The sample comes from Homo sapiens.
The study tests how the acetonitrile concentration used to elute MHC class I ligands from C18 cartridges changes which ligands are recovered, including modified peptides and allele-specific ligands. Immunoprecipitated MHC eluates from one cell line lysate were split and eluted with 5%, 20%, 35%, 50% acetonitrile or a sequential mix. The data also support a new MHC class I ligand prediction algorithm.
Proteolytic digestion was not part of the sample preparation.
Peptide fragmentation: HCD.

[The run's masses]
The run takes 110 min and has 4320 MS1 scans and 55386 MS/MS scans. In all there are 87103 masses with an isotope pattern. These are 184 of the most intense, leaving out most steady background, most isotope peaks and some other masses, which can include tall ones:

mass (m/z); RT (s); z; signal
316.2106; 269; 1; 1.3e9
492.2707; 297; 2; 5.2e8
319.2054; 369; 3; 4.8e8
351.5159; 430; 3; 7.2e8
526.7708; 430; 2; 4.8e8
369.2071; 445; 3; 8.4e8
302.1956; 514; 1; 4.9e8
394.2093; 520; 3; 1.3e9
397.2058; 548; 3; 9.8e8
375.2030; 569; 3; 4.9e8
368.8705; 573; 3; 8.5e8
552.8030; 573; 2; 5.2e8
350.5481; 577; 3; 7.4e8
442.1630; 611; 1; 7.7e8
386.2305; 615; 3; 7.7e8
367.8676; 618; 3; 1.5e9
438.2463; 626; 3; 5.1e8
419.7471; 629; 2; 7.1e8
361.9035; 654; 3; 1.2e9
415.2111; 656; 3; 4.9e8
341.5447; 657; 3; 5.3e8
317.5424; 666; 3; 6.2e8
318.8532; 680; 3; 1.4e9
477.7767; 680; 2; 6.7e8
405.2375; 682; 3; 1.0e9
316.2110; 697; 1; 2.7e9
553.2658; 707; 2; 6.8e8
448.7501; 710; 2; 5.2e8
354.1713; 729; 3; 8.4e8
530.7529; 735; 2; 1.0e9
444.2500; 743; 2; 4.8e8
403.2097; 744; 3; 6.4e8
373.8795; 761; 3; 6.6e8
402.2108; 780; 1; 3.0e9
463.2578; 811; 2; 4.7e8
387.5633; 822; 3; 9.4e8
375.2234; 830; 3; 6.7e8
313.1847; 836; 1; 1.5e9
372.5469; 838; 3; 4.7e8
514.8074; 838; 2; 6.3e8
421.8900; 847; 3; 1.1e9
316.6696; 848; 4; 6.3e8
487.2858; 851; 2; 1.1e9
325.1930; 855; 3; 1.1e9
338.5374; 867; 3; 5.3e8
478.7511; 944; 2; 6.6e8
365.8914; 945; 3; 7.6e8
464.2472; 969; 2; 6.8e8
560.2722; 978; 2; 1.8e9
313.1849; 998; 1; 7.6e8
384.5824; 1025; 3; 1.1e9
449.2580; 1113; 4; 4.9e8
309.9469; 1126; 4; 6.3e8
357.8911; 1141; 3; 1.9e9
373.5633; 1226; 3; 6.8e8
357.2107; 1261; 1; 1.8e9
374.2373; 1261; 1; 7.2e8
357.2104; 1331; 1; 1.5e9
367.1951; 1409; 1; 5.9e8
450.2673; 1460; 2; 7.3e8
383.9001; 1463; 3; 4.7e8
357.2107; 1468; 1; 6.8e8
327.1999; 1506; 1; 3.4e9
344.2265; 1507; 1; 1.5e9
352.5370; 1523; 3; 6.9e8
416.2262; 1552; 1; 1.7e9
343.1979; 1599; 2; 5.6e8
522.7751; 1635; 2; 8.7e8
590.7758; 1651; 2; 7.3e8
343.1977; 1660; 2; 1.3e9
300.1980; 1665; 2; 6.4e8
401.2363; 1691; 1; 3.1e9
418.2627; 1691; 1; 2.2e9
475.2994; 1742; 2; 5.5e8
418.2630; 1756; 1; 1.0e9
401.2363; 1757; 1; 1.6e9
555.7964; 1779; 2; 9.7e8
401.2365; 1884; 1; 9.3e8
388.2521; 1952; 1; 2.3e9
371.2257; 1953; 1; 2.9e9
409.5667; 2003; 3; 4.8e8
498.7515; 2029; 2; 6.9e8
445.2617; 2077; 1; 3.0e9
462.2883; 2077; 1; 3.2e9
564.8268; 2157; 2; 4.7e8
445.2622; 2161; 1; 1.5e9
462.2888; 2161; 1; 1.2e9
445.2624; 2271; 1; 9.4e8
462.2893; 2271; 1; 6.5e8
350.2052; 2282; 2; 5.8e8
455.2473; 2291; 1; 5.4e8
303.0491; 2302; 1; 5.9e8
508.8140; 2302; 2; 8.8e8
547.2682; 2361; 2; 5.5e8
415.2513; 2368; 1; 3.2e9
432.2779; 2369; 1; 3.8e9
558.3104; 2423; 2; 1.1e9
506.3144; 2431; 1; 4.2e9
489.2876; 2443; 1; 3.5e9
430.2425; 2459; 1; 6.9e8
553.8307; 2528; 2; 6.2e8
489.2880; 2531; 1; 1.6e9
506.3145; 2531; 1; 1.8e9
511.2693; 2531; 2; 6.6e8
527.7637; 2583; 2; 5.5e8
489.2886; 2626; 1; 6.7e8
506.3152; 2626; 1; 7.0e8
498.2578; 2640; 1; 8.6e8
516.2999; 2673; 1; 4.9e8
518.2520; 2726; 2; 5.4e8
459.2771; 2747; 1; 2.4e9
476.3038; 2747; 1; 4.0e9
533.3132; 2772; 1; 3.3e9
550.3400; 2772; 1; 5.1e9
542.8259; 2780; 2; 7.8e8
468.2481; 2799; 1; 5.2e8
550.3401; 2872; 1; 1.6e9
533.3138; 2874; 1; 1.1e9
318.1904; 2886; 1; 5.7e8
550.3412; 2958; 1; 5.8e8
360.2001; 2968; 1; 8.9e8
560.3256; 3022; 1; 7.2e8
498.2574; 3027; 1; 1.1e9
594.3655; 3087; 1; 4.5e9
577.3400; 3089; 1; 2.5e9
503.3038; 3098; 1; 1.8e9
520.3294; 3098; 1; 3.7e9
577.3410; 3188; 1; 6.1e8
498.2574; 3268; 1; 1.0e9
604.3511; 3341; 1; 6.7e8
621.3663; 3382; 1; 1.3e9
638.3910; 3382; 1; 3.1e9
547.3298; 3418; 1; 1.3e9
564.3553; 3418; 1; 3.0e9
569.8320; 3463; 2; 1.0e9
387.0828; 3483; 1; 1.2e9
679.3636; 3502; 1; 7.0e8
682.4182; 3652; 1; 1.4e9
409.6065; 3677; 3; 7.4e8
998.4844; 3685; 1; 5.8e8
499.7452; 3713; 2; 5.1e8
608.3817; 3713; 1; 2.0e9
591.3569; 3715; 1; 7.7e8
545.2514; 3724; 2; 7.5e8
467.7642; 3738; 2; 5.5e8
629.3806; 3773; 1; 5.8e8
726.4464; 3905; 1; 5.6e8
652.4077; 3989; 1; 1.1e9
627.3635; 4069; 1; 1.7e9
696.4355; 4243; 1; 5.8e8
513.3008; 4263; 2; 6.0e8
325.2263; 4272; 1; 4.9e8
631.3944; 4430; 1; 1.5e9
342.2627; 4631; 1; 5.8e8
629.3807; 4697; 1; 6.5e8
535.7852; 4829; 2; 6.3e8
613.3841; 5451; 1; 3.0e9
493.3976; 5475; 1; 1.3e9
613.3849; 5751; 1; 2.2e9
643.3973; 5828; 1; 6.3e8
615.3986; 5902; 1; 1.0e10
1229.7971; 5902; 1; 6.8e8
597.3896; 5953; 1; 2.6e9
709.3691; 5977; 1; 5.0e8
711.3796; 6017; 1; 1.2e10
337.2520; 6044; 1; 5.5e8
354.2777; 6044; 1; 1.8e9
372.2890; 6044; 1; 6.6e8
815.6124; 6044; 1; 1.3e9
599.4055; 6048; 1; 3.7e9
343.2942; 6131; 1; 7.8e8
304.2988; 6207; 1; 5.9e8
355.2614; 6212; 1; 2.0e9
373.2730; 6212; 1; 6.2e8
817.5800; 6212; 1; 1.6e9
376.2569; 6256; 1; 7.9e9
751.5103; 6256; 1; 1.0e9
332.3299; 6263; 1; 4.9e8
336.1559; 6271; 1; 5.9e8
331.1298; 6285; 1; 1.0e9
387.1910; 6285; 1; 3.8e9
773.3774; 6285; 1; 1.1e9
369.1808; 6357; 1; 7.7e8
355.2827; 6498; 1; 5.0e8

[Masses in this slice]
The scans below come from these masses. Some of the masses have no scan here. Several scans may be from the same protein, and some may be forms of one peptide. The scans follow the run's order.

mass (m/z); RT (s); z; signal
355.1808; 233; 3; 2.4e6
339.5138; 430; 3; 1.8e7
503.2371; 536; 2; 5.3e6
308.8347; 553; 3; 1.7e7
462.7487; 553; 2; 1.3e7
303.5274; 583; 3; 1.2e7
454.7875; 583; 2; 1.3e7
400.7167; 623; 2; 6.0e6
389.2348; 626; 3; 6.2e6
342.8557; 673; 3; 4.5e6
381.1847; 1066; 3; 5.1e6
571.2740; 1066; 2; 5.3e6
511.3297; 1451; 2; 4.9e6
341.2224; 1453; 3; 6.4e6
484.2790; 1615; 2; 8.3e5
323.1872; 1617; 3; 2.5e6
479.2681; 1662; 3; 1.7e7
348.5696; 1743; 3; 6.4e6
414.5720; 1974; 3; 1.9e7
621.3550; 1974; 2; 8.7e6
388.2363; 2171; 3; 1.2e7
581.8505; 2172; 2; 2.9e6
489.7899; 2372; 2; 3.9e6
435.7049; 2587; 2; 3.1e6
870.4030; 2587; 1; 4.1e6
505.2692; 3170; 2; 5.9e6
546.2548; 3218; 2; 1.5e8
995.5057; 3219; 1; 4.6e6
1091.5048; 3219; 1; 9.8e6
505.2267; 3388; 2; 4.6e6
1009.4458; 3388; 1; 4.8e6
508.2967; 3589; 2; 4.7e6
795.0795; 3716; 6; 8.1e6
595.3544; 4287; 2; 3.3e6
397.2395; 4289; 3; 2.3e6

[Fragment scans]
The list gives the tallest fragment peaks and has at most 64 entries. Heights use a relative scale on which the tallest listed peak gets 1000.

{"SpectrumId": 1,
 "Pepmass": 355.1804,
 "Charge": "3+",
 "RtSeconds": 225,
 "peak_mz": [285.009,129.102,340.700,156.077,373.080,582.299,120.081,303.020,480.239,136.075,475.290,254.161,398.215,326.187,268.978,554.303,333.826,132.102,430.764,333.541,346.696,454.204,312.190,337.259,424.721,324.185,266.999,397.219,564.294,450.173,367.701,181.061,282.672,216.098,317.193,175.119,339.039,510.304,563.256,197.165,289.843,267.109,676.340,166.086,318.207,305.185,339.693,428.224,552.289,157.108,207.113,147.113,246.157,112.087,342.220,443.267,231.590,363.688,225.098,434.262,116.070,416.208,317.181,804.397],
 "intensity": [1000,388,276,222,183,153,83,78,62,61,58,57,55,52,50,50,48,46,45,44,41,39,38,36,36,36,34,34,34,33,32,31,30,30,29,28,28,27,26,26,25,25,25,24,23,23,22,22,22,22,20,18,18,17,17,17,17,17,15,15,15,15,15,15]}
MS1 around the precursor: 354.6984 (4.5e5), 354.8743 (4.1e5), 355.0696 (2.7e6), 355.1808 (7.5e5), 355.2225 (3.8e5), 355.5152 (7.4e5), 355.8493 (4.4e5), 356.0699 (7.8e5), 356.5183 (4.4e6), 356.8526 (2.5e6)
Putative peptide: SQNSHLLQH
Reliability: good
Other candidates: nothing close
Source protein: Zinc finger protein 619 (ZNF619, Q8N2I2)
Assigned peaks:
| m/z | ion |
|---|---|
| 156.077 | y1 |
| 397.219 | y3 |
| 510.304 | y4 |
| 324.185 | y5^2+ |
| 367.701 | y6^2+ |
| 424.721 | y7^2+ |
| 216.098 | b2 |
| 267.109 | y2-NH3 |
| 416.208 | y7-NH3^2+ |
| 480.239 | y8-NH3^2+ |

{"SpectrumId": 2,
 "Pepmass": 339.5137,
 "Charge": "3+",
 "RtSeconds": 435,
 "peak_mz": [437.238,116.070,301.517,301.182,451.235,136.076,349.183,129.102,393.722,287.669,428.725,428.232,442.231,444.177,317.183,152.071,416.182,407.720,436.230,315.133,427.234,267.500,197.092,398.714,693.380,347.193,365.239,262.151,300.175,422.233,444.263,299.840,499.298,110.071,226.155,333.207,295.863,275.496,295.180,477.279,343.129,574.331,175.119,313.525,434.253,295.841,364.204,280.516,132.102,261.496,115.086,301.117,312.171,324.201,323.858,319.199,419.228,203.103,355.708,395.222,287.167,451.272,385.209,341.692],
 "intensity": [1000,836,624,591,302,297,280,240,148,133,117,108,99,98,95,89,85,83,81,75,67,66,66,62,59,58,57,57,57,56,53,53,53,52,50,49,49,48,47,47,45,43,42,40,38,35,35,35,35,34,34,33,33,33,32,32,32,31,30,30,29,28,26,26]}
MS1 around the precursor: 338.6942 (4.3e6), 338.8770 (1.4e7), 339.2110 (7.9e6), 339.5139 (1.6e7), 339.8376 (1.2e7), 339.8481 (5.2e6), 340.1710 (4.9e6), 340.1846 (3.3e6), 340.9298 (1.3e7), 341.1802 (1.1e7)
Putative peptide: no peptide assigned

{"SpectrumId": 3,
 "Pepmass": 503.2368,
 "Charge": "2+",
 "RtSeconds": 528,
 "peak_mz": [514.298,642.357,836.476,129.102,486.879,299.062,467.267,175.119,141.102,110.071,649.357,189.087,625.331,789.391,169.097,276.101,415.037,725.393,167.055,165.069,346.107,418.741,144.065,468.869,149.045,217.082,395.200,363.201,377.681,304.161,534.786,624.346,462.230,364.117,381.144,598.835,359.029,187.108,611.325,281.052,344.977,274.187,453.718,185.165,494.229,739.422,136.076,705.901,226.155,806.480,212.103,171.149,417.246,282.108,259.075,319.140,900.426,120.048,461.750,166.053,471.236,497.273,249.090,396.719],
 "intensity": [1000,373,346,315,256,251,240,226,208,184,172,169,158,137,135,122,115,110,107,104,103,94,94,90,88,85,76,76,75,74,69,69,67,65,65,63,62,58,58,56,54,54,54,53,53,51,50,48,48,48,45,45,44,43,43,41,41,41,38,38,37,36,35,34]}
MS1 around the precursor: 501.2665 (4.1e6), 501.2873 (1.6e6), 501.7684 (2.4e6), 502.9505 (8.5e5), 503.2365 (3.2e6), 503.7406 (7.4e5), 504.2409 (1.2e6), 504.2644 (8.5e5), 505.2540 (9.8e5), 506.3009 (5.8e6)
Putative peptide: DTM(+15.99)QPIER
Reliability: firm
Other candidates: nothing close
Source protein: Intersectin-2 (ITSN2, Q9NZM3)
Assigned peaks:
| m/z | ion |
|---|---|
| 175.119 | y1 |
| 304.161 | y2 |
| 417.246 | y3 |
| 514.298 | y4 |
| 642.357 | y5 |
| 789.391 | y6 |
| 395.200 | y6^2+ |
| 217.082 | b2 |
| 364.117 | b3 |
| 497.273 | y4-NH3 |
| 624.346 | y5-H2O |
| 625.331 | y5-NH3 |
| 725.393 | y6-CH4SO |
| 363.201 | y6-CH4SO^2+ |
| 346.107 | b3-H2O |
| 189.087 | a2 |
| 471.236 | precursor-CH4SO^2+ |
| 494.229 | precursor-H2O^2+ |

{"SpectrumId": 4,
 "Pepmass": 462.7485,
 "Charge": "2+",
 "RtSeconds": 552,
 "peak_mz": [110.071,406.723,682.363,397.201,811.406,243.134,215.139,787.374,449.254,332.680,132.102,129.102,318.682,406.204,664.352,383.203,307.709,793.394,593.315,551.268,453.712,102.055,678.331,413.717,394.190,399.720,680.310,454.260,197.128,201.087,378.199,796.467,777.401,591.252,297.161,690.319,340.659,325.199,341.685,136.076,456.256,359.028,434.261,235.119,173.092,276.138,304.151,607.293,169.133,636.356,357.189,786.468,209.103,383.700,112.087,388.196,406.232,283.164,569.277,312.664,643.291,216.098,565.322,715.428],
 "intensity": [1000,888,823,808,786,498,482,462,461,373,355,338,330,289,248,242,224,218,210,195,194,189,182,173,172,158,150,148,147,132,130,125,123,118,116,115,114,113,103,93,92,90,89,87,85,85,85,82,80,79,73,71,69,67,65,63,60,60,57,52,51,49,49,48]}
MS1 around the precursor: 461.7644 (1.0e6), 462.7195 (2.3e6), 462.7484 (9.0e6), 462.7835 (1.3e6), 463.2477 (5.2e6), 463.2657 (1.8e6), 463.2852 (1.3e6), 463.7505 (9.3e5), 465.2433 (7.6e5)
Putative peptide: LEGRHAEL
Reliability: firm
Other candidates: nothing close
Source protein: DNA dC->dU-editing enzyme APOBEC-3G (APOBEC3G, Q9HC16)
Assigned peaks:
| m/z | ion |
|---|---|
| 132.102 | y1 |
| 682.363 | y6 |
| 341.685 | y6^2+ |
| 811.406 | y7 |
| 406.204 | y7^2+ |
| 243.134 | b2 |
| 456.256 | b4 |
| 593.315 | b5 |
| 297.161 | b5^2+ |
| 664.352 | b6 |
| 332.680 | b6^2+ |
| 793.394 | b7 |
| 397.201 | b7^2+ |
| 388.196 | b7-H2O^2+ |
| 215.139 | a2 |
| 565.322 | a5 |
| 636.356 | a6 |
| 173.092 | AE-CO internal |
| 201.087 | AE internal |
| 209.103 | HA internal |
| 102.055 | immonium E |
| 110.071 | immonium H |
| 112.087 | immonium R-NH3 |

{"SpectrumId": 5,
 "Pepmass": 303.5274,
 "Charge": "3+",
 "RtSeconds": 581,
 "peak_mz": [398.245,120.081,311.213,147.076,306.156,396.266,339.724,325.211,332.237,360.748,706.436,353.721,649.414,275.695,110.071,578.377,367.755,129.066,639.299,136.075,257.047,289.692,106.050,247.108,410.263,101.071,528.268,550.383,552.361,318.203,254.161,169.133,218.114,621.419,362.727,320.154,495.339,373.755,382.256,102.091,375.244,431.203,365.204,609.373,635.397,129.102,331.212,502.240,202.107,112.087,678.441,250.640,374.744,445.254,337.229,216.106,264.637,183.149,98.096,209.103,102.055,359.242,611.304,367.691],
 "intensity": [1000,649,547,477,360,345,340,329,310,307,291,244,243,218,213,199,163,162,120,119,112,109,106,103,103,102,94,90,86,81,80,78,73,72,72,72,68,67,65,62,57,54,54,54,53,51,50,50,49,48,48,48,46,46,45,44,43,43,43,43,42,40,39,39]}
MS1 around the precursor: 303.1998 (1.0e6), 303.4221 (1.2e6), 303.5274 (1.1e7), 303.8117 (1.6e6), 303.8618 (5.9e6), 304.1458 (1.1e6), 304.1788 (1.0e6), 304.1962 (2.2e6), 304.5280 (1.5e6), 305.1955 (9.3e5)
Putative peptide: PRKPVAGAL
Reliability: good
Other candidates: nothing close
Source protein: COP9 signalosome complex subunit 8 (COPS8, Q99627)
Assigned peaks:
| m/z | ion |
|---|---|
| 254.161 | b2 |
| 382.256 | b3 |
| 578.377 | b5 |
| 289.692 | b5^2+ |
| 649.414 | b6 |
| 325.211 | b6^2+ |
| 706.436 | b7 |
| 353.721 | b7^2+ |
| 550.383 | a5 |
| 621.419 | a6 |
| 678.441 | a7 |
| 112.087 | immonium R-NH3 |

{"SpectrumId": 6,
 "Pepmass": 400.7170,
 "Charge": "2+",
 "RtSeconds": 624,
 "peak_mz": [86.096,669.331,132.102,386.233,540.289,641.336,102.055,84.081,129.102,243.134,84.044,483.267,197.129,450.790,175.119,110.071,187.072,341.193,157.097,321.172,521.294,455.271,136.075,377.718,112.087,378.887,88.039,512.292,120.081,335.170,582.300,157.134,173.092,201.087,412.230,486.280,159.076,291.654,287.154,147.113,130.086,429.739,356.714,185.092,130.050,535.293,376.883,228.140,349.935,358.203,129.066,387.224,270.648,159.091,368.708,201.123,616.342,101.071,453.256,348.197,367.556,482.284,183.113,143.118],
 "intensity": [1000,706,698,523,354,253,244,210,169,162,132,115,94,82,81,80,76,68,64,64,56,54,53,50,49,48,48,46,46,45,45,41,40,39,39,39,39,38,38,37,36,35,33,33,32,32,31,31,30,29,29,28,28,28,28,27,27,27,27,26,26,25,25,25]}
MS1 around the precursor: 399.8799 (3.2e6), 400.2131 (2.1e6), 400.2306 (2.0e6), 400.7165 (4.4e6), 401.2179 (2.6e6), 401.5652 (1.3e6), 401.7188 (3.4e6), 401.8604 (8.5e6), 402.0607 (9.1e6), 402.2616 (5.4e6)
Putative peptide: SPRAAGEL
Reliability: firm
Other candidates: nothing close
Source protein: Tubby-related protein 4 (TULP4, Q9NRJ4)
Assigned peaks:
| m/z | ion |
|---|---|
| 132.102 | y1 |
| 616.342 | y6 |
| 185.092 | b2 |
| 341.193 | b3 |
| 412.230 | b4 |
| 483.267 | b5 |
| 540.289 | b6 |
| 270.648 | b6^2+ |
| 669.331 | b7 |
| 335.170 | b7^2+ |
| 243.134 | y2-H2O |
| 348.197 | y7-H2O^2+ |
| 157.097 | a2 |
| 455.271 | a5 |
| 512.292 | a6 |
| 641.336 | a7 |
| 101.071 | AG-CO internal |
| 129.066 | AG internal |
| 159.076 | GE-CO internal |
| 187.072 | GE internal |
| 453.256 | PRAAG internal |
| 582.300 | PRAAGE internal |
| 84.044 | immonium E-H2O |
| 86.096 | immonium L/I |
| 102.055 | immonium E |
| 112.087 | immonium R-NH3 |

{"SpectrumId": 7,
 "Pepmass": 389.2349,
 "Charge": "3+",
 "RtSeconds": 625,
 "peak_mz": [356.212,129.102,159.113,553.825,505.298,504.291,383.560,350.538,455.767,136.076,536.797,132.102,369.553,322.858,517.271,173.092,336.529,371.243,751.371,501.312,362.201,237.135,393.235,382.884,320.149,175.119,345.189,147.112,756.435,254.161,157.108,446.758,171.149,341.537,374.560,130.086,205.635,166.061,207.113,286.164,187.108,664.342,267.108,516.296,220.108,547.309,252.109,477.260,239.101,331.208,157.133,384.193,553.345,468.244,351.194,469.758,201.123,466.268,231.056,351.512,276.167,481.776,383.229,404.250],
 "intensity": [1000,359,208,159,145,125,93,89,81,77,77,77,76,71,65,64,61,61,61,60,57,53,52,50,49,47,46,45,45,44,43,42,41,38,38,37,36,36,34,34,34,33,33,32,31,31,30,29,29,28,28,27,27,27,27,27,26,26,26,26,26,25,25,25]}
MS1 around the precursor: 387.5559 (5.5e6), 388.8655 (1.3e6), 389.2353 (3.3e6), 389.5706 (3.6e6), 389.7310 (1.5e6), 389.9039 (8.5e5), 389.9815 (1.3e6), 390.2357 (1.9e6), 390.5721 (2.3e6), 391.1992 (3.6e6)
Putative peptide: RPRPGTGLGRV
Reliability: firm
Other candidates: nothing close
Source protein: Transmembrane emp24 domain-containing protein 9 (TMED9, Q9BVK6)
Assigned peaks:
| m/z | ion |
|---|---|
| 331.208 | y3 |
| 501.312 | y5 |
| 756.435 | y8 |
| 505.298 | y10^2+ |
| 254.161 | b2 |
| 205.635 | b3^2+ |
| 446.758 | b9^2+ |
| 237.135 | b2-NH3 |
| 393.235 | b3-NH3 |
| 547.309 | b5-NH3 |
| 516.296 | b10-NH3^2+ |
| 383.229 | precursor-H2O^3+ |
| 383.560 | precursor-NH3^3+ |

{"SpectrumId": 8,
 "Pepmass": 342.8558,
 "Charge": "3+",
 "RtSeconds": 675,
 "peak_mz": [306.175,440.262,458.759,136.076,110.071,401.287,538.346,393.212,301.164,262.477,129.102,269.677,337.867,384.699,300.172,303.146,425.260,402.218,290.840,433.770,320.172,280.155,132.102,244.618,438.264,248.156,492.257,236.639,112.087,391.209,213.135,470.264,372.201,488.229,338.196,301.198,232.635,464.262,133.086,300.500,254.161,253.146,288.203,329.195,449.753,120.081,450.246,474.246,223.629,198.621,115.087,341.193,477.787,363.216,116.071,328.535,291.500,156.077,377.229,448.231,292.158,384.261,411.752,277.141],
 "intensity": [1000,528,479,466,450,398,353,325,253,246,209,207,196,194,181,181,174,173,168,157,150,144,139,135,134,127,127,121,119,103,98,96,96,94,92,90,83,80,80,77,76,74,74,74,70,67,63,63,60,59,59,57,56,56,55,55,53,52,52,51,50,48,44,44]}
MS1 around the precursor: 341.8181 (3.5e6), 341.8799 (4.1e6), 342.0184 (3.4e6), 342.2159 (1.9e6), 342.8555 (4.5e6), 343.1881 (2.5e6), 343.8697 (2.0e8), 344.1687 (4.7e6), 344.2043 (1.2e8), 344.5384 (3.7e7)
Putative peptide: SPRM(+15.99)VPRAP
Reliability: fair
Other candidates: nothing close
Source protein: HLA class I histocompatibility antigen, alpha chain E (HLA-E, P13747), if the peptide is right
Assigned peaks:
| m/z | ion |
|---|---|
| 116.071 | y1 |
| 440.262 | y4 |
| 470.264 | y8^2+ |
| 341.193 | b3 |
| 488.229 | b4 |
| 244.618 | b4^2+ |
| 438.264 | y8-CH4SO^2+ |
| 112.087 | immonium R-NH3 |

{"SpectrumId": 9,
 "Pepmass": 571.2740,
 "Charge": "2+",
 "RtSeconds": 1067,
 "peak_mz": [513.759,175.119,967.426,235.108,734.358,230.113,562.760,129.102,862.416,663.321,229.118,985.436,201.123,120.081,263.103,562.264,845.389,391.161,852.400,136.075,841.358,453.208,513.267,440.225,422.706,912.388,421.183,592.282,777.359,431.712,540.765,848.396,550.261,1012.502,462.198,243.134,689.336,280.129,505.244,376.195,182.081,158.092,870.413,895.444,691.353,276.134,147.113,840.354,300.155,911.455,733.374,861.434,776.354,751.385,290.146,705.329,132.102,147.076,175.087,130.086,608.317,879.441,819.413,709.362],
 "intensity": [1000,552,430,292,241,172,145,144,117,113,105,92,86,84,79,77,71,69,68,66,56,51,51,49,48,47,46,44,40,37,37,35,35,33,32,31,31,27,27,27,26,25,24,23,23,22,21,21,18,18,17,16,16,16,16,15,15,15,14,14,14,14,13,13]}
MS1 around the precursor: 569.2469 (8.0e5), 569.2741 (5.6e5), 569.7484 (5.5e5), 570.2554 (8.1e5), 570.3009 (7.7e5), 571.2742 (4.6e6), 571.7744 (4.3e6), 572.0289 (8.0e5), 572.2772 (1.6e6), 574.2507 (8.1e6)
Putative peptide: DFQAARYDR
Reliability: firm
Other candidates: nothing close
Source protein: Kelch-like protein 21 (KLHL21, Q9UJP4)
Assigned peaks:
| m/z | ion |
|---|---|
| 175.119 | y1 |
| 290.146 | y2 |
| 453.208 | y3 |
| 751.385 | y6 |
| 376.195 | y6^2+ |
| 879.441 | y7 |
| 440.225 | y7^2+ |
| 513.759 | y8^2+ |
| 263.103 | b2 |
| 391.161 | b3 |
| 462.198 | b4 |
| 689.336 | b6 |
| 852.400 | b7 |
| 967.426 | b8 |
| 158.092 | y1-NH3 |
| 592.282 | y4-NH3 |
| 663.321 | y5-NH3 |
| 733.374 | y6-H2O |
| 734.358 | y6-NH3 |
| 861.434 | y7-H2O |
| 862.416 | y7-NH3 |
| 431.712 | y7-NH3^2+ |
| 505.244 | y8-NH3^2+ |
| 235.108 | a2 |
| 562.264 | precursor-H2O^2+ |
| 562.760 | precursor-NH3^2+ |
| 276.134 | FQ internal |
| 120.081 | immonium F |
| 136.075 | immonium Y |

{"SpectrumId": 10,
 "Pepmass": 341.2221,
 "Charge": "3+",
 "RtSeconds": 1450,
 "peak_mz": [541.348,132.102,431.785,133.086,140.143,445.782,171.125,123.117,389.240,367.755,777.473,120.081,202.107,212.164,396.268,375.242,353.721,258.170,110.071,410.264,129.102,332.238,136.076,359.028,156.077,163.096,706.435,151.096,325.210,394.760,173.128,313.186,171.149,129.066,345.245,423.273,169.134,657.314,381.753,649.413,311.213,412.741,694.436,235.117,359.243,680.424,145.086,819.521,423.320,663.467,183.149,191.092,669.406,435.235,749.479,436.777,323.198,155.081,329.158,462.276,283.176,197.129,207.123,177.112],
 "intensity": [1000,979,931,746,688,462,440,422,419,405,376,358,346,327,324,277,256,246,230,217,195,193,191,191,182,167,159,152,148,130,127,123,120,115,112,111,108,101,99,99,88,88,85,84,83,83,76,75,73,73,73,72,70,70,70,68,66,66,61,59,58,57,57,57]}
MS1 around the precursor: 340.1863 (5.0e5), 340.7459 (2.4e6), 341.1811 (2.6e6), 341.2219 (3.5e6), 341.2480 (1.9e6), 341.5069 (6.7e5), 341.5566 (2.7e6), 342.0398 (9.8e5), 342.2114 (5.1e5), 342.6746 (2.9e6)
Compared with scan 5, this peptide measures about 113.08 Da heavier. Moved by the same mass, divided by the ion's charge: that scan's b6^2+ to 381.753 (b7^2+ here), b7 to 819.521 (b8 here), b7^2+ to 410.264 (b8^2+ here).
Putative peptide: LPRKPVAGAL
Reliability: good
Other candidates: nothing close
Source protein: COP9 signalosome complex subunit 8 (COPS8, Q99627)
Assigned peaks:
| m/z | ion |
|---|---|
| 132.102 | y1 |
| 381.753 | b7^2+ |
| 819.521 | b8 |
| 410.264 | b8^2+ |
| 445.782 | b9^2+ |
| 313.186 | y4-H2O |
| 436.777 | b9-H2O^2+ |
| 183.149 | a2 |

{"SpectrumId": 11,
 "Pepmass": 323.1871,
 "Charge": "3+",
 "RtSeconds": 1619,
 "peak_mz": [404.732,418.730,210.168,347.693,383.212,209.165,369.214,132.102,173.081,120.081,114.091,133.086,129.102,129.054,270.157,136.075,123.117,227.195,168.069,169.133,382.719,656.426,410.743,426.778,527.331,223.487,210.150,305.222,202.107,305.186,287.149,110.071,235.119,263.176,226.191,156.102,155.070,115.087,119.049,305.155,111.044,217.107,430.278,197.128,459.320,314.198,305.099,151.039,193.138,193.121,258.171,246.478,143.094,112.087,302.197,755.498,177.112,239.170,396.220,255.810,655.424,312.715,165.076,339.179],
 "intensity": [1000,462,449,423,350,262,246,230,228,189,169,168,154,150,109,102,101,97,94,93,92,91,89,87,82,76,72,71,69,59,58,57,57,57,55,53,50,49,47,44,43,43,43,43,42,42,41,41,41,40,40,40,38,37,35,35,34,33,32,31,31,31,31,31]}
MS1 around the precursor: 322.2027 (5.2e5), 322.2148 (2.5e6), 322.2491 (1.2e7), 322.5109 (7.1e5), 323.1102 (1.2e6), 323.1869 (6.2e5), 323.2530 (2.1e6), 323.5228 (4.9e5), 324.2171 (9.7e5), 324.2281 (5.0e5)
Putative peptide: FRAYRAAL
Reliability: good
Other candidates: nothing close
Source protein: Rap guanine nucleotide exchange factor 1 (RAPGEF1, Q13905)
Assigned peaks:
| m/z | ion |
|---|---|
| 132.102 | y1 |
| 430.278 | y4 |
| 410.743 | y7^2+ |
| 347.693 | b5^2+ |
| 383.212 | b6^2+ |
| 418.730 | b7^2+ |
| 114.091 | y1-H2O |
| 287.149 | b2-NH3 |
| 339.179 | b5-NH3^2+ |
| 112.087 | immonium R-NH3 |
| 120.081 | immonium F |
| 136.075 | immonium Y |

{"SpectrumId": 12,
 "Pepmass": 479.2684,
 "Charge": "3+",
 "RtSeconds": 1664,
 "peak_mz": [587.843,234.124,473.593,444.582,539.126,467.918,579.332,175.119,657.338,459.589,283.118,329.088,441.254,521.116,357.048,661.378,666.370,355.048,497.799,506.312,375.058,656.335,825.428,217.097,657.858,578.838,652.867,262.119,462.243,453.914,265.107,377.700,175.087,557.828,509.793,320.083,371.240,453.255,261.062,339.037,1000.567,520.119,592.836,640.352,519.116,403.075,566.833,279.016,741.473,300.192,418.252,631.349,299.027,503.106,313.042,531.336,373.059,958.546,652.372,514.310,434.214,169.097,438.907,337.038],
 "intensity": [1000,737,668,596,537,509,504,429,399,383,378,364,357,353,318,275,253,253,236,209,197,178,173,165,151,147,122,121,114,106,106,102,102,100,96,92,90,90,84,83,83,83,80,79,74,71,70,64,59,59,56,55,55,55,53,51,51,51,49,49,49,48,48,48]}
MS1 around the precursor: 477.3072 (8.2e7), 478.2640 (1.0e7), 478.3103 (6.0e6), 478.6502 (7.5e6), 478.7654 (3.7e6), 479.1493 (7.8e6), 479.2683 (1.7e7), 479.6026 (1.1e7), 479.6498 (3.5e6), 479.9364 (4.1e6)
Putative peptide: NFYNRPILSRR
Reliability: firm
Other candidates: nothing close
Source protein: DNA dC->dU-editing enzyme APOBEC-3G (APOBEC3G, Q9HC16) (or a close relative)
Assigned peaks:
| m/z | ion |
|---|---|
| 175.119 | y1 |
| 418.252 | y3 |
| 531.336 | y4 |
| 741.473 | y6 |
| 371.240 | y6^2+ |
| 506.312 | y8^2+ |
| 587.843 | y9^2+ |
| 661.378 | y10^2+ |
| 441.254 | y10^3+ |
| 262.119 | b2 |
| 631.349 | b10^2+ |
| 514.310 | y4-NH3 |
| 497.799 | y8-NH3^2+ |
| 578.838 | y9-H2O^2+ |
| 579.332 | y9-NH3^2+ |
| 652.372 | y10-H2O^2+ |
| 652.867 | y10-NH3^2+ |
| 234.124 | a2 |
| 473.593 | precursor-NH3^3+ |
| 434.214 | YNR internal |

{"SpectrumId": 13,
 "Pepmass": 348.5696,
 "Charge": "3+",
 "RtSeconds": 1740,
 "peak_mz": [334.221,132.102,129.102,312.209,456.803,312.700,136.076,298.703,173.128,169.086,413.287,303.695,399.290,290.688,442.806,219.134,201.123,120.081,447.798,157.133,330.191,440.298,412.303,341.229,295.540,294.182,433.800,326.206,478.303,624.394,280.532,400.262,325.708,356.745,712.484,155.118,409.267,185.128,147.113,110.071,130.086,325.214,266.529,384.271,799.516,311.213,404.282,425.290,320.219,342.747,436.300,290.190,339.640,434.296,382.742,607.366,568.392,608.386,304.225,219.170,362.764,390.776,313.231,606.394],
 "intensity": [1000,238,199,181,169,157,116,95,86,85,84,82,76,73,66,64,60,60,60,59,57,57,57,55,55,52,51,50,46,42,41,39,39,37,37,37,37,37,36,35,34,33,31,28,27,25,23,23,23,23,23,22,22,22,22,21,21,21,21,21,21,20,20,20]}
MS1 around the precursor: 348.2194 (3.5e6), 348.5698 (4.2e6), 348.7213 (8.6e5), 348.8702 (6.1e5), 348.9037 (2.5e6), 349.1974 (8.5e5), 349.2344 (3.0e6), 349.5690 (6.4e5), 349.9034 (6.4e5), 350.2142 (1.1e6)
Putative peptide: RVKKLSLSL
Reliability: firm
Other candidates: nothing close
Source protein: Sperm-associated antigen 5 (SPAG5, Q96R06)
Assigned peaks:
| m/z | ion |
|---|---|
| 132.102 | y1 |
| 219.134 | y2 |
| 384.271 | b3 |
| 313.231 | b5^2+ |
| 712.484 | b6 |
| 356.745 | b6^2+ |
| 413.287 | b7^2+ |
| 456.803 | b8^2+ |
| 201.123 | y2-H2O |
| 120.081 | b2-NH3^2+ |
| 304.225 | b5-H2O^2+ |
| 404.282 | b7-H2O^2+ |
| 447.798 | b8-H2O^2+ |

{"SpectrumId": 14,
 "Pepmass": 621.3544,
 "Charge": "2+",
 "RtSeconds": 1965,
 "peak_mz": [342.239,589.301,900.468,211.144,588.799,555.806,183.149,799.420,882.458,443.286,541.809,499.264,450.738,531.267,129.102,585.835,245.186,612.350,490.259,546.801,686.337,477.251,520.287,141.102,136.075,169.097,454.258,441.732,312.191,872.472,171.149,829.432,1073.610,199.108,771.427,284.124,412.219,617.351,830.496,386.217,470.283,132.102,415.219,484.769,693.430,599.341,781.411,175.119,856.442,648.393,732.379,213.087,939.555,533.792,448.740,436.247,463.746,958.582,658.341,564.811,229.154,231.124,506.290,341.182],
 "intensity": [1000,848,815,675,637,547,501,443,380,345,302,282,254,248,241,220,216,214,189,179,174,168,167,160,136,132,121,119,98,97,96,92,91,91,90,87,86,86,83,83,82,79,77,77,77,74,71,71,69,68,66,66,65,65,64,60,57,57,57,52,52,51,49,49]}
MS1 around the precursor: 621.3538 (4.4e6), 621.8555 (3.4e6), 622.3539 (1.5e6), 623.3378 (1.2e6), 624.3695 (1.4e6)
Putative peptide: APDKHHITPLL
Reliability: firm
Other candidates: nothing close
Source protein: Myotrophin (MTPN, P58546)
Assigned peaks:
| m/z | ion |
|---|---|
| 132.102 | y1 |
| 245.186 | y2 |
| 342.239 | y3 |
| 443.286 | y4 |
| 693.430 | y6 |
| 958.582 | y8 |
| 1073.610 | y9 |
| 585.835 | y10^2+ |
| 169.097 | b2 |
| 284.124 | b3 |
| 412.219 | b4 |
| 686.337 | b6 |
| 799.420 | b7 |
| 900.468 | b8 |
| 450.738 | b8^2+ |
| 499.264 | b9^2+ |
| 555.806 | b10^2+ |
| 531.267 | b5-H2O |
| 781.411 | b7-H2O |
| 882.458 | b8-H2O |
| 441.732 | b8-H2O^2+ |
| 490.259 | b9-H2O^2+ |
| 546.801 | b10-H2O^2+ |
| 141.102 | a2 |
| 658.341 | a6 |
| 771.427 | a7 |
| 872.472 | a8 |
| 612.350 | precursor-H2O^2+ |
| 183.149 | PL-CO internal |
| 199.108 | TP internal |
| 211.144 | PL internal |
| 213.087 | PD internal |
| 312.191 | ITP internal |
| 341.182 | PDK internal |

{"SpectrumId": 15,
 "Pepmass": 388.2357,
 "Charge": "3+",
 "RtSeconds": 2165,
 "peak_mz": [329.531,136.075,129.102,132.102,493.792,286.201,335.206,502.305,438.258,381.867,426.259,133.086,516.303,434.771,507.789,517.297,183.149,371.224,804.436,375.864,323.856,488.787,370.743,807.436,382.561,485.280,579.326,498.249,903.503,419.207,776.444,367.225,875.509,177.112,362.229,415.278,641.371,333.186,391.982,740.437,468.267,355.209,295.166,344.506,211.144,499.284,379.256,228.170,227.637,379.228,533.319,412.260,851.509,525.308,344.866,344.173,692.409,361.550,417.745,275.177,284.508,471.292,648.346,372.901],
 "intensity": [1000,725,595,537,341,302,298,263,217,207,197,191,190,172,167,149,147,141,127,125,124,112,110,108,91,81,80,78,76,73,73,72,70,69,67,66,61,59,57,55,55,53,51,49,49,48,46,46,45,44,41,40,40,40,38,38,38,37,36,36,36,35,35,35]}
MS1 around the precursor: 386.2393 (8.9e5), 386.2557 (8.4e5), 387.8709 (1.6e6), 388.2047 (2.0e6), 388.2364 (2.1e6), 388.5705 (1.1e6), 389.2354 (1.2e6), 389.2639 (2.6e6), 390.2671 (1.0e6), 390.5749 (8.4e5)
Putative peptide: KVKDLRQYL
Reliability: firm
Other candidates: nothing close
Source protein: E3 ubiquitin-protein ligase RNF34 (RNF34, Q969K3)
Assigned peaks:
| m/z | ion |
|---|---|
| 132.102 | y1 |
| 295.166 | y2 |
| 579.326 | y4 |
| 692.409 | y5 |
| 807.436 | y6 |
| 468.267 | y7^2+ |
| 228.170 | b2 |
| 471.292 | b4 |
| 370.743 | b6^2+ |
| 434.771 | b7^2+ |
| 516.303 | b8^2+ |
| 211.144 | b2-NH3 |
| 227.637 | b4-NH3^2+ |
| 362.229 | b6-NH3^2+ |
| 851.509 | b7-NH3 |
| 426.259 | b7-NH3^2+ |
| 507.789 | b8-NH3^2+ |
| 382.561 | precursor-NH3^3+ |
| 136.075 | immonium Y |

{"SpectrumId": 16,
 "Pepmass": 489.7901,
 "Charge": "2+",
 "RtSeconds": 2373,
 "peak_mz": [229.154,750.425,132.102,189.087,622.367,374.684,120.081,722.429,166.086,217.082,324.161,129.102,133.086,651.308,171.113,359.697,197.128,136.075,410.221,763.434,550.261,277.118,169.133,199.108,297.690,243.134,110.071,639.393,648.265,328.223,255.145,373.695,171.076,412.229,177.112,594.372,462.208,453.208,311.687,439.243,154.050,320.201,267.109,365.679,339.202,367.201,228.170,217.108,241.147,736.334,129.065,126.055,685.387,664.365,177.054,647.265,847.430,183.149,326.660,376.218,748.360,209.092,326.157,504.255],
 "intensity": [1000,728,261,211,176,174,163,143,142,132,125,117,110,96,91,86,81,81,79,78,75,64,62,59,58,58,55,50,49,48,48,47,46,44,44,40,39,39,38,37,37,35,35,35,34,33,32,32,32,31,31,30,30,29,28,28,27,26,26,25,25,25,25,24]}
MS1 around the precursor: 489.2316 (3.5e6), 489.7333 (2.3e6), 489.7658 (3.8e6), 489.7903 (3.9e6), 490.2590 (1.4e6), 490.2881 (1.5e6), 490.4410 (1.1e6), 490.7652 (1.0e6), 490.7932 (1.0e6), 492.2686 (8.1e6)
Putative peptide: SPRAPLQPL
Reliability: firm
Other candidates: nothing close
Source protein: Tubby-related protein 4 (TULP4, Q9NRJ4)
Assigned peaks:
| m/z | ion |
|---|---|
| 132.102 | y1 |
| 229.154 | y2 |
| 412.229 | b4 |
| 255.145 | b5^2+ |
| 622.367 | b6 |
| 311.687 | b6^2+ |
| 750.425 | b7 |
| 339.202 | y3-H2O |
| 367.201 | b7-NH3^2+ |
| 594.372 | a6 |
| 722.429 | a7 |
Likely co-fragmented peptide: TPSVHEPVL/2 at m/z 489.77, with b2 199.108, y3 328.223, b6 651.308, b7 748.360, b8 847.430

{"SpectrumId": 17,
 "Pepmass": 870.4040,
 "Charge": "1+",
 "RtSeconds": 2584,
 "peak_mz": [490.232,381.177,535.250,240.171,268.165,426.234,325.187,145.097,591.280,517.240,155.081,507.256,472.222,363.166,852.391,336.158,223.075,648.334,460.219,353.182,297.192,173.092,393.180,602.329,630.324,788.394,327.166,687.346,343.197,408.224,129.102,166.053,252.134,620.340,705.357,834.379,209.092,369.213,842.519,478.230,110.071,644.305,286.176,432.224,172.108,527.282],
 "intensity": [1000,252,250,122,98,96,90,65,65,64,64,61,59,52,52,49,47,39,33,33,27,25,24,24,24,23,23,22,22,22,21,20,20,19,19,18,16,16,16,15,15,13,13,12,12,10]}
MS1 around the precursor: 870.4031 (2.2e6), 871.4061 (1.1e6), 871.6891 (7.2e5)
Putative peptide: (-17.03)-QPATPGLGM(+15.99)
Reliability: firm
Other candidates: nothing close
Source protein: Transmembrane emp24 domain-containing protein 9 (TMED9, Q9BVK6)
Assigned peaks:
| m/z | ion |
|---|---|
| 166.053 | y1 |
| 223.075 | y2 |
| 336.158 | y3 |
| 393.180 | y4 |
| 490.232 | y5 |
| 591.280 | y6 |
| 209.092 | b2 |
| 381.177 | b4 |
| 478.230 | b5 |
| 535.250 | b6 |
| 648.334 | b7 |
| 705.357 | b8 |
| 426.234 | y5-CH4SO |
| 527.282 | y6-CH4SO |
| 644.305 | y7-H2O |
| 363.166 | b4-H2O |
| 460.219 | b5-H2O |
| 517.240 | b6-H2O |
| 630.324 | b7-H2O |
| 687.346 | b8-H2O |
| 252.134 | a3 |
| 353.182 | a4 |
| 507.256 | a6 |
| 620.340 | a7 |
| 852.391 | precursor-H2O |
| 145.097 | AT-CO internal |
| 155.081 | PG internal |
| 173.092 | AT internal |
| 268.165 | PGL internal |
| 325.187 | PGLG internal |
| 327.166 | ATPG internal |
| 369.213 | TPGL internal |

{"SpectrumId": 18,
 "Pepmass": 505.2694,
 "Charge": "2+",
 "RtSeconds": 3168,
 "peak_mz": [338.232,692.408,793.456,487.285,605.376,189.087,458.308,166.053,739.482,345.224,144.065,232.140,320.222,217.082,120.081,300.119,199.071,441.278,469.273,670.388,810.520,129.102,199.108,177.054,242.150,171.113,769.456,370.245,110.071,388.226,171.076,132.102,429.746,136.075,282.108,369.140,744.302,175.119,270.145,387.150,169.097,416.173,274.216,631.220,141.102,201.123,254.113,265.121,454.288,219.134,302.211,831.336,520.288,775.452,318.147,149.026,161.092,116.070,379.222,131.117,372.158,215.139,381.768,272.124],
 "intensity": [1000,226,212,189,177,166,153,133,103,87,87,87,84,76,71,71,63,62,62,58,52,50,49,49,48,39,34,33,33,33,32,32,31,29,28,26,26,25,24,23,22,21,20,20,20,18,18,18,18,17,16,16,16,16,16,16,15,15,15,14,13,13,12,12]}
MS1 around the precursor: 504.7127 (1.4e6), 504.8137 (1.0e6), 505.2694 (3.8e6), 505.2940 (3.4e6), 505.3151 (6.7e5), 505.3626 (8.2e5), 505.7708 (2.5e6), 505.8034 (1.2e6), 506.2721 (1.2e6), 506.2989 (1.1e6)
Putative peptide: DTTSFLIGR
Reliability: firm
Other candidates: nothing close
Source protein: Low-density lipoprotein receptor-related protein 1B (LRP1B, Q9NZR2)
Assigned peaks:
| m/z | ion |
|---|---|
| 175.119 | y1 |
| 232.140 | y2 |
| 345.224 | y3 |
| 458.308 | y4 |
| 605.376 | y5 |
| 692.408 | y6 |
| 793.456 | y7 |
| 217.082 | b2 |
| 441.278 | y4-NH3 |
| 775.452 | y7-H2O |
| 388.226 | y7-H2O^2+ |
| 199.071 | b2-H2O |
| 300.119 | b3-H2O |
| 387.150 | b4-H2O |
| 189.087 | a2 |
| 120.081 | immonium F |

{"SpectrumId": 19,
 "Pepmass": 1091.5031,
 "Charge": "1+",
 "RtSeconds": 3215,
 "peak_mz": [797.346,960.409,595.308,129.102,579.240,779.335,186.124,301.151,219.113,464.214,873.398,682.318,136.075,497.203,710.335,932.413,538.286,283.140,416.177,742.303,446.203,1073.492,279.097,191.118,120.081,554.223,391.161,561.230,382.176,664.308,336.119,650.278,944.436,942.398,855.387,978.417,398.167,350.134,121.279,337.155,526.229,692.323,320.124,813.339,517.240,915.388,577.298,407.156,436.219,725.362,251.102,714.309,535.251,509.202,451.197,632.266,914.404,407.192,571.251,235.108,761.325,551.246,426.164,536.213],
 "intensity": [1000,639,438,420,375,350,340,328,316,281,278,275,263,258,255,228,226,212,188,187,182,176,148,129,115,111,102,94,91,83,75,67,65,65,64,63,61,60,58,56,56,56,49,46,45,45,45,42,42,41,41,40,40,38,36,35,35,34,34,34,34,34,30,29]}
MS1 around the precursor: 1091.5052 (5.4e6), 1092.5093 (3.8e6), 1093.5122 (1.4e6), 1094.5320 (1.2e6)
Putative peptide: FAYDGKDYL
Reliability: firm
Other candidates: nothing close
Source protein: HLA class I histocompatibility antigen, alpha chain E (HLA-E, P13747)
Assigned peaks:
| m/z | ion |
|---|---|
| 538.286 | y4 |
| 595.308 | y5 |
| 710.335 | y6 |
| 873.398 | y7 |
| 944.436 | y8 |
| 219.113 | b2 |
| 382.176 | b3 |
| 497.203 | b4 |
| 554.223 | b5 |
| 682.318 | b6 |
| 797.346 | b7 |
| 960.409 | b8 |
| 577.298 | y5-H2O |
| 692.323 | y6-H2O |
| 855.387 | y7-H2O |
| 536.213 | b5-H2O |
| 664.308 | b6-H2O |
| 779.335 | b7-H2O |
| 942.398 | b8-H2O |
| 191.118 | a2 |
| 526.229 | a5 |
| 932.413 | a8 |
| 1073.492 | precursor-H2O |
| 186.124 | GK internal |
| 235.108 | AY internal |
| 251.102 | YD-CO internal |
| 279.097 | YD internal |
| 301.151 | DGK internal |
| 336.119 | YDG internal |
| 350.134 | AYD internal |
| 407.156 | AYDG internal |
| 407.192 | KDY internal |
| 416.177 | DGKD internal |
| 464.214 | YDGK internal |
| 120.081 | immonium F |
| 136.075 | immonium Y |

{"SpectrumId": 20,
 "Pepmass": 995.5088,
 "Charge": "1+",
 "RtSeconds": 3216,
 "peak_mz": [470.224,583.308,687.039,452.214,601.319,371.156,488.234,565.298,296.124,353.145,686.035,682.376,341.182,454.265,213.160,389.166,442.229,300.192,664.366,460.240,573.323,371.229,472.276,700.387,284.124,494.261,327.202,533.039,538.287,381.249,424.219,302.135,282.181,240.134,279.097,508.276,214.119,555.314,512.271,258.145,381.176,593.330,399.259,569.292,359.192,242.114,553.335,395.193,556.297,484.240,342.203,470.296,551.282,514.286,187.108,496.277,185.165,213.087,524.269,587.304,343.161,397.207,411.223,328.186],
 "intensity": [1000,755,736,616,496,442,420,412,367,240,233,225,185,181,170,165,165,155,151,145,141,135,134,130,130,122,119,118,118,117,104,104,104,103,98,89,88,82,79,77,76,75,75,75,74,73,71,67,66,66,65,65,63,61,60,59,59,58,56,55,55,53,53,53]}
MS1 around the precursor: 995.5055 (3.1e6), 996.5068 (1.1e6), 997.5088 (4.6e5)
Putative peptide: ETASVLVNY
Reliability: firm
Other candidates: nothing close
Source protein: Intersectin-2 (ITSN2, Q9NZM3)
Assigned peaks:
| m/z | ion |
|---|---|
| 296.124 | y2 |
| 395.193 | y3 |
| 508.276 | y4 |
| 302.135 | b3 |
| 389.166 | b4 |
| 488.234 | b5 |
| 601.319 | b6 |
| 700.387 | b7 |
| 371.156 | b4-H2O |
| 470.224 | b5-H2O |
| 583.308 | b6-H2O |
| 682.376 | b7-H2O |
| 460.240 | a5 |
| 573.323 | a6 |
| 240.134 | ASV-H2O internal |
| 258.145 | ASV internal |
| 282.181 | SVL-H2O internal |
| 300.192 | SVL internal |
| 327.202 | LVN internal |
| 359.192 | TASV internal |
| 371.229 | ASVL internal |
| 399.259 | SVLV internal |

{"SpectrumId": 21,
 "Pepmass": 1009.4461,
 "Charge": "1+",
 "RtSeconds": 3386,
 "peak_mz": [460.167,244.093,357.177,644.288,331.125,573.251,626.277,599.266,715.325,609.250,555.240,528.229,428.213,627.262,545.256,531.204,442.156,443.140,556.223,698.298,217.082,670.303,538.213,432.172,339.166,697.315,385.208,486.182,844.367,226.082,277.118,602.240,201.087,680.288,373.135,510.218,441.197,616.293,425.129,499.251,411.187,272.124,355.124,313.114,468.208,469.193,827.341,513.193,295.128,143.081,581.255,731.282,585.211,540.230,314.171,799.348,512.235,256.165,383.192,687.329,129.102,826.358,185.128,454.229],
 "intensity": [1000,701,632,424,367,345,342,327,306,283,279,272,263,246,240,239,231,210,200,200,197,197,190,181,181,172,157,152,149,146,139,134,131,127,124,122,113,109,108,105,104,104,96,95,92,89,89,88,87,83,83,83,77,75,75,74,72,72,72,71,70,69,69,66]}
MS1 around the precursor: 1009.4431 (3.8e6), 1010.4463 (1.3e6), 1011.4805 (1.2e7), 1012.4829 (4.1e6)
Putative peptide: SENELAAEF
Reliability: firm
Other candidates: nothing close
Source protein: Colorectal mutant cancer protein (MCC, P23508)
Assigned peaks:
| m/z | ion |
|---|---|
| 295.128 | y2 |
| 217.082 | b2 |
| 331.125 | b3 |
| 460.167 | b4 |
| 573.251 | b5 |
| 644.288 | b6 |
| 715.325 | b7 |
| 844.367 | b8 |
| 277.118 | y2-H2O |
| 442.156 | b4-H2O |
| 443.140 | b4-NH3 |
| 555.240 | b5-H2O |
| 556.223 | b5-NH3 |
| 626.277 | b6-H2O |
| 627.262 | b6-NH3 |
| 697.315 | b7-H2O |
| 698.298 | b7-NH3 |
| 826.358 | b8-H2O |
| 827.341 | b8-NH3 |
| 432.172 | a4 |
| 545.256 | a5 |
| 616.293 | a6 |
| 687.329 | a7 |
| 143.081 | AA internal |
| 185.128 | LA internal |
| 201.087 | AE internal |
| 226.082 | EN-H2O internal |
| 244.093 | EN internal |
| 256.165 | LAA internal |
| 272.124 | AAE internal |
| 314.171 | ELA internal |
| 339.166 | NEL-H2O internal |
| 355.124 | ENE-H2O internal |
| 357.177 | NEL internal |
| 373.135 | ENE internal |
| 385.208 | ELAA internal |
| 428.213 | NELA internal |

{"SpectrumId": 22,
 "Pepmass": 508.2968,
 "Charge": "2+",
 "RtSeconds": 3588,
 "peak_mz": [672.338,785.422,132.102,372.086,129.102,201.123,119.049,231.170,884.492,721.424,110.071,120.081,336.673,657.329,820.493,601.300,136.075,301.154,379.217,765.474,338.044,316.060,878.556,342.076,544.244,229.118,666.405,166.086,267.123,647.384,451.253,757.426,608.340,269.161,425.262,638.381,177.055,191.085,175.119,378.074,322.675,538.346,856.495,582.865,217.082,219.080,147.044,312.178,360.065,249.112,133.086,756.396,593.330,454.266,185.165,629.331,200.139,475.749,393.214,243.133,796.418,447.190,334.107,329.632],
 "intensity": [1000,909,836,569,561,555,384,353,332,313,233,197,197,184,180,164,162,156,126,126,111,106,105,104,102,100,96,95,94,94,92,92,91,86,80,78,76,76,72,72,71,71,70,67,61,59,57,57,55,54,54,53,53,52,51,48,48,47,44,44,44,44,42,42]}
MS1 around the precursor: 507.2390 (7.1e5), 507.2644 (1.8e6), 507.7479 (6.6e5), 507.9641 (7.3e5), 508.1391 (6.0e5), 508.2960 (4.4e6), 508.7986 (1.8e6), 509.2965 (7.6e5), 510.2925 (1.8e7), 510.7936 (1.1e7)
Putative peptide: KPLDM(+15.99)ALVL
Reliability: firm
Other candidates: nothing close
Source protein: Protein patched homolog 1 (PTCH1, Q13635)
Assigned peaks:
| m/z | ion |
|---|---|
| 132.102 | y1 |
| 231.170 | y2 |
| 454.266 | b4 |
| 601.300 | b5 |
| 301.154 | b5^2+ |
| 672.338 | b6 |
| 336.673 | b6^2+ |
| 785.422 | b7 |
| 393.214 | b7^2+ |
| 884.492 | b8 |
| 608.340 | b6-CH4SO |
| 721.424 | b7-CH4SO |
| 820.493 | b8-CH4SO |
| 757.426 | a7 |
| 856.495 | a8 |
| 334.107 | DM(+15.99)A internal |
| 447.190 | LDM(+15.99)A internal |
| 544.244 | PLDM(+15.99)A internal |
| 657.329 | PLDM(+15.99)AL internal |

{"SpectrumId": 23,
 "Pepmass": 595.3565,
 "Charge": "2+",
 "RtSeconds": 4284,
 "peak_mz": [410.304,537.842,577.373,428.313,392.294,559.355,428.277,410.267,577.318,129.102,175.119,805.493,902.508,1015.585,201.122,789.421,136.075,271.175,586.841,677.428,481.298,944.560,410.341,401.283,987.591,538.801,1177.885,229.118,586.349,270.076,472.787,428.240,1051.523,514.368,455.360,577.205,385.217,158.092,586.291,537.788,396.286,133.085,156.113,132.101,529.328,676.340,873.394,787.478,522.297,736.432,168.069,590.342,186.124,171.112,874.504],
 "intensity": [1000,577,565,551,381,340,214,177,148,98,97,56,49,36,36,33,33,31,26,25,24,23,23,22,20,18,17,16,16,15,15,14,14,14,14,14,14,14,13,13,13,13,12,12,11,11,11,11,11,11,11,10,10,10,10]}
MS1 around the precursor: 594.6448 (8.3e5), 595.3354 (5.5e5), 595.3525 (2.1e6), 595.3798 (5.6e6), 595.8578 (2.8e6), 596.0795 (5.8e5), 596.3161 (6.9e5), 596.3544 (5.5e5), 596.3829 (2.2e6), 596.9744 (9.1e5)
Putative peptide: DLRQYLILR
Reliability: firm
Other candidates: nothing close
Source protein: E3 ubiquitin-protein ligase RNF34 (RNF34, Q969K3)
Assigned peaks:
| m/z | ion |
|---|---|
| 175.119 | y1 |
| 401.283 | y3 |
| 514.368 | y4 |
| 677.428 | y5 |
| 805.493 | y6 |
| 481.298 | y7^2+ |
| 537.842 | y8^2+ |
| 229.118 | b2 |
| 385.217 | b3 |
| 676.340 | b5 |
| 789.421 | b6 |
| 902.508 | b7 |
| 1015.585 | b8 |
| 158.092 | y1-NH3 |
| 271.175 | y2-NH3 |
| 944.560 | y7-NH3 |
| 472.787 | y7-NH3^2+ |
| 529.328 | y8-NH3^2+ |
| 201.122 | a2 |
| 874.504 | a7 |
| 987.591 | a8 |
| 586.349 | precursor-H2O^2+ |
| 586.841 | precursor-NH3^2+ |
| 136.075 | immonium Y |

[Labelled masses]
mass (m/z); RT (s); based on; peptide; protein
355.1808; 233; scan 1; SQNSHLLQH; ZNF619
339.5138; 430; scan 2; no label; -
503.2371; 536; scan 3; DTM(+15.99)QPIER; ITSN2
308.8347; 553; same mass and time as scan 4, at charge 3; LEGRHAEL; APOBEC3G
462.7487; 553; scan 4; LEGRHAEL; APOBEC3G
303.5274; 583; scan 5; PRKPVAGAL; COPS8
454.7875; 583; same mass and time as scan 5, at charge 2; PRKPVAGAL; COPS8
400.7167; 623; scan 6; SPRAAGEL; TULP4
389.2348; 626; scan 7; RPRPGTGLGRV; TMED9
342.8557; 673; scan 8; SPRM(+15.99)VPRAP (uncertain); HLA-E, if the peptide is right
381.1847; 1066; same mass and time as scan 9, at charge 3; DFQAARYDR; KLHL21
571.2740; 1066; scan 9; DFQAARYDR; KLHL21
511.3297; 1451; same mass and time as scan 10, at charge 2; LPRKPVAGAL; COPS8
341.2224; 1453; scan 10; LPRKPVAGAL; COPS8
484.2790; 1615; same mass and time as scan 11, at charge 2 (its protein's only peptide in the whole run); FRAYRAAL; RAPGEF1 (rests on one peptide)
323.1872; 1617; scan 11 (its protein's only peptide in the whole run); FRAYRAAL; RAPGEF1 (rests on one peptide)
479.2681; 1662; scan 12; NFYNRPILSRR; APOBEC3G (or a close relative)
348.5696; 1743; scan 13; RVKKLSLSL; SPAG5
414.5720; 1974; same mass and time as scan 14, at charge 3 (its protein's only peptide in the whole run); APDKHHITPLL; MTPN (rests on one peptide)
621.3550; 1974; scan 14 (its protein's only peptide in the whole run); APDKHHITPLL; MTPN (rests on one peptide)
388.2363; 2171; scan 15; KVKDLRQYL; RNF34
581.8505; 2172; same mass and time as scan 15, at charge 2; KVKDLRQYL; RNF34
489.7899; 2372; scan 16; SPRAPLQPL; TULP4
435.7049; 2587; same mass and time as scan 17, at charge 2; (-17.03)-QPATPGLGM(+15.99); TMED9
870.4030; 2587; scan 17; (-17.03)-QPATPGLGM(+15.99); TMED9
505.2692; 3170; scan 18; DTTSFLIGR; LRP1B
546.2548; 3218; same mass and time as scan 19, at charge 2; FAYDGKDYL; HLA-E
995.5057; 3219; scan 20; ETASVLVNY; ITSN2
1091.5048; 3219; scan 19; FAYDGKDYL; HLA-E
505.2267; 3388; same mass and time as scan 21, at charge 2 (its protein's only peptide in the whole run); SENELAAEF; MCC (rests on one peptide)
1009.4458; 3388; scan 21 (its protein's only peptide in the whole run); SENELAAEF; MCC (rests on one peptide)
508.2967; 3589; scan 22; KPLDM(+15.99)ALVL; PTCH1
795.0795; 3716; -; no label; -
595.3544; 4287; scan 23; DLRQYLILR; RNF34
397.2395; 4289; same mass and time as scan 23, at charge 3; DLRQYLILR; RNF34

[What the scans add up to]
- Scans 3 and 20: 2 peptides of Intersectin-2 (ITSN2, Q9NZM3). These scans cover residues 754-762 and 1201-1208 of its 1697 residues.
- Scans 4 and 12: 2 peptides of DNA dC->dU-editing enzyme APOBEC-3G (APOBEC3G, Q9HC16). These scans cover residues 20-30 and 253-260 of its 384 residues. 1 of the peptides could also come from a close relative.
- Scans 5 and 10: 2 peptides of COP9 signalosome complex subunit 8 (COPS8, Q99627). These scans cover residues 163-172 of its 209 residues.
- Scans 6 and 16: 2 peptides of Tubby-related protein 4 (TULP4, Q9NRJ4). These scans cover residues 1004-1012 and 1435-1442 of its 1543 residues.
- Scans 7 and 17: 2 peptides of Transmembrane emp24 domain-containing protein 9 (TMED9, Q9BVK6). These scans cover residues 11-21 and 77-85 of its 235 residues.
- Scans 15 and 23: 2 peptides of E3 ubiquitin-protein ligase RNF34 (RNF34, Q969K3). These scans cover residues 119-130 of its 372 residues.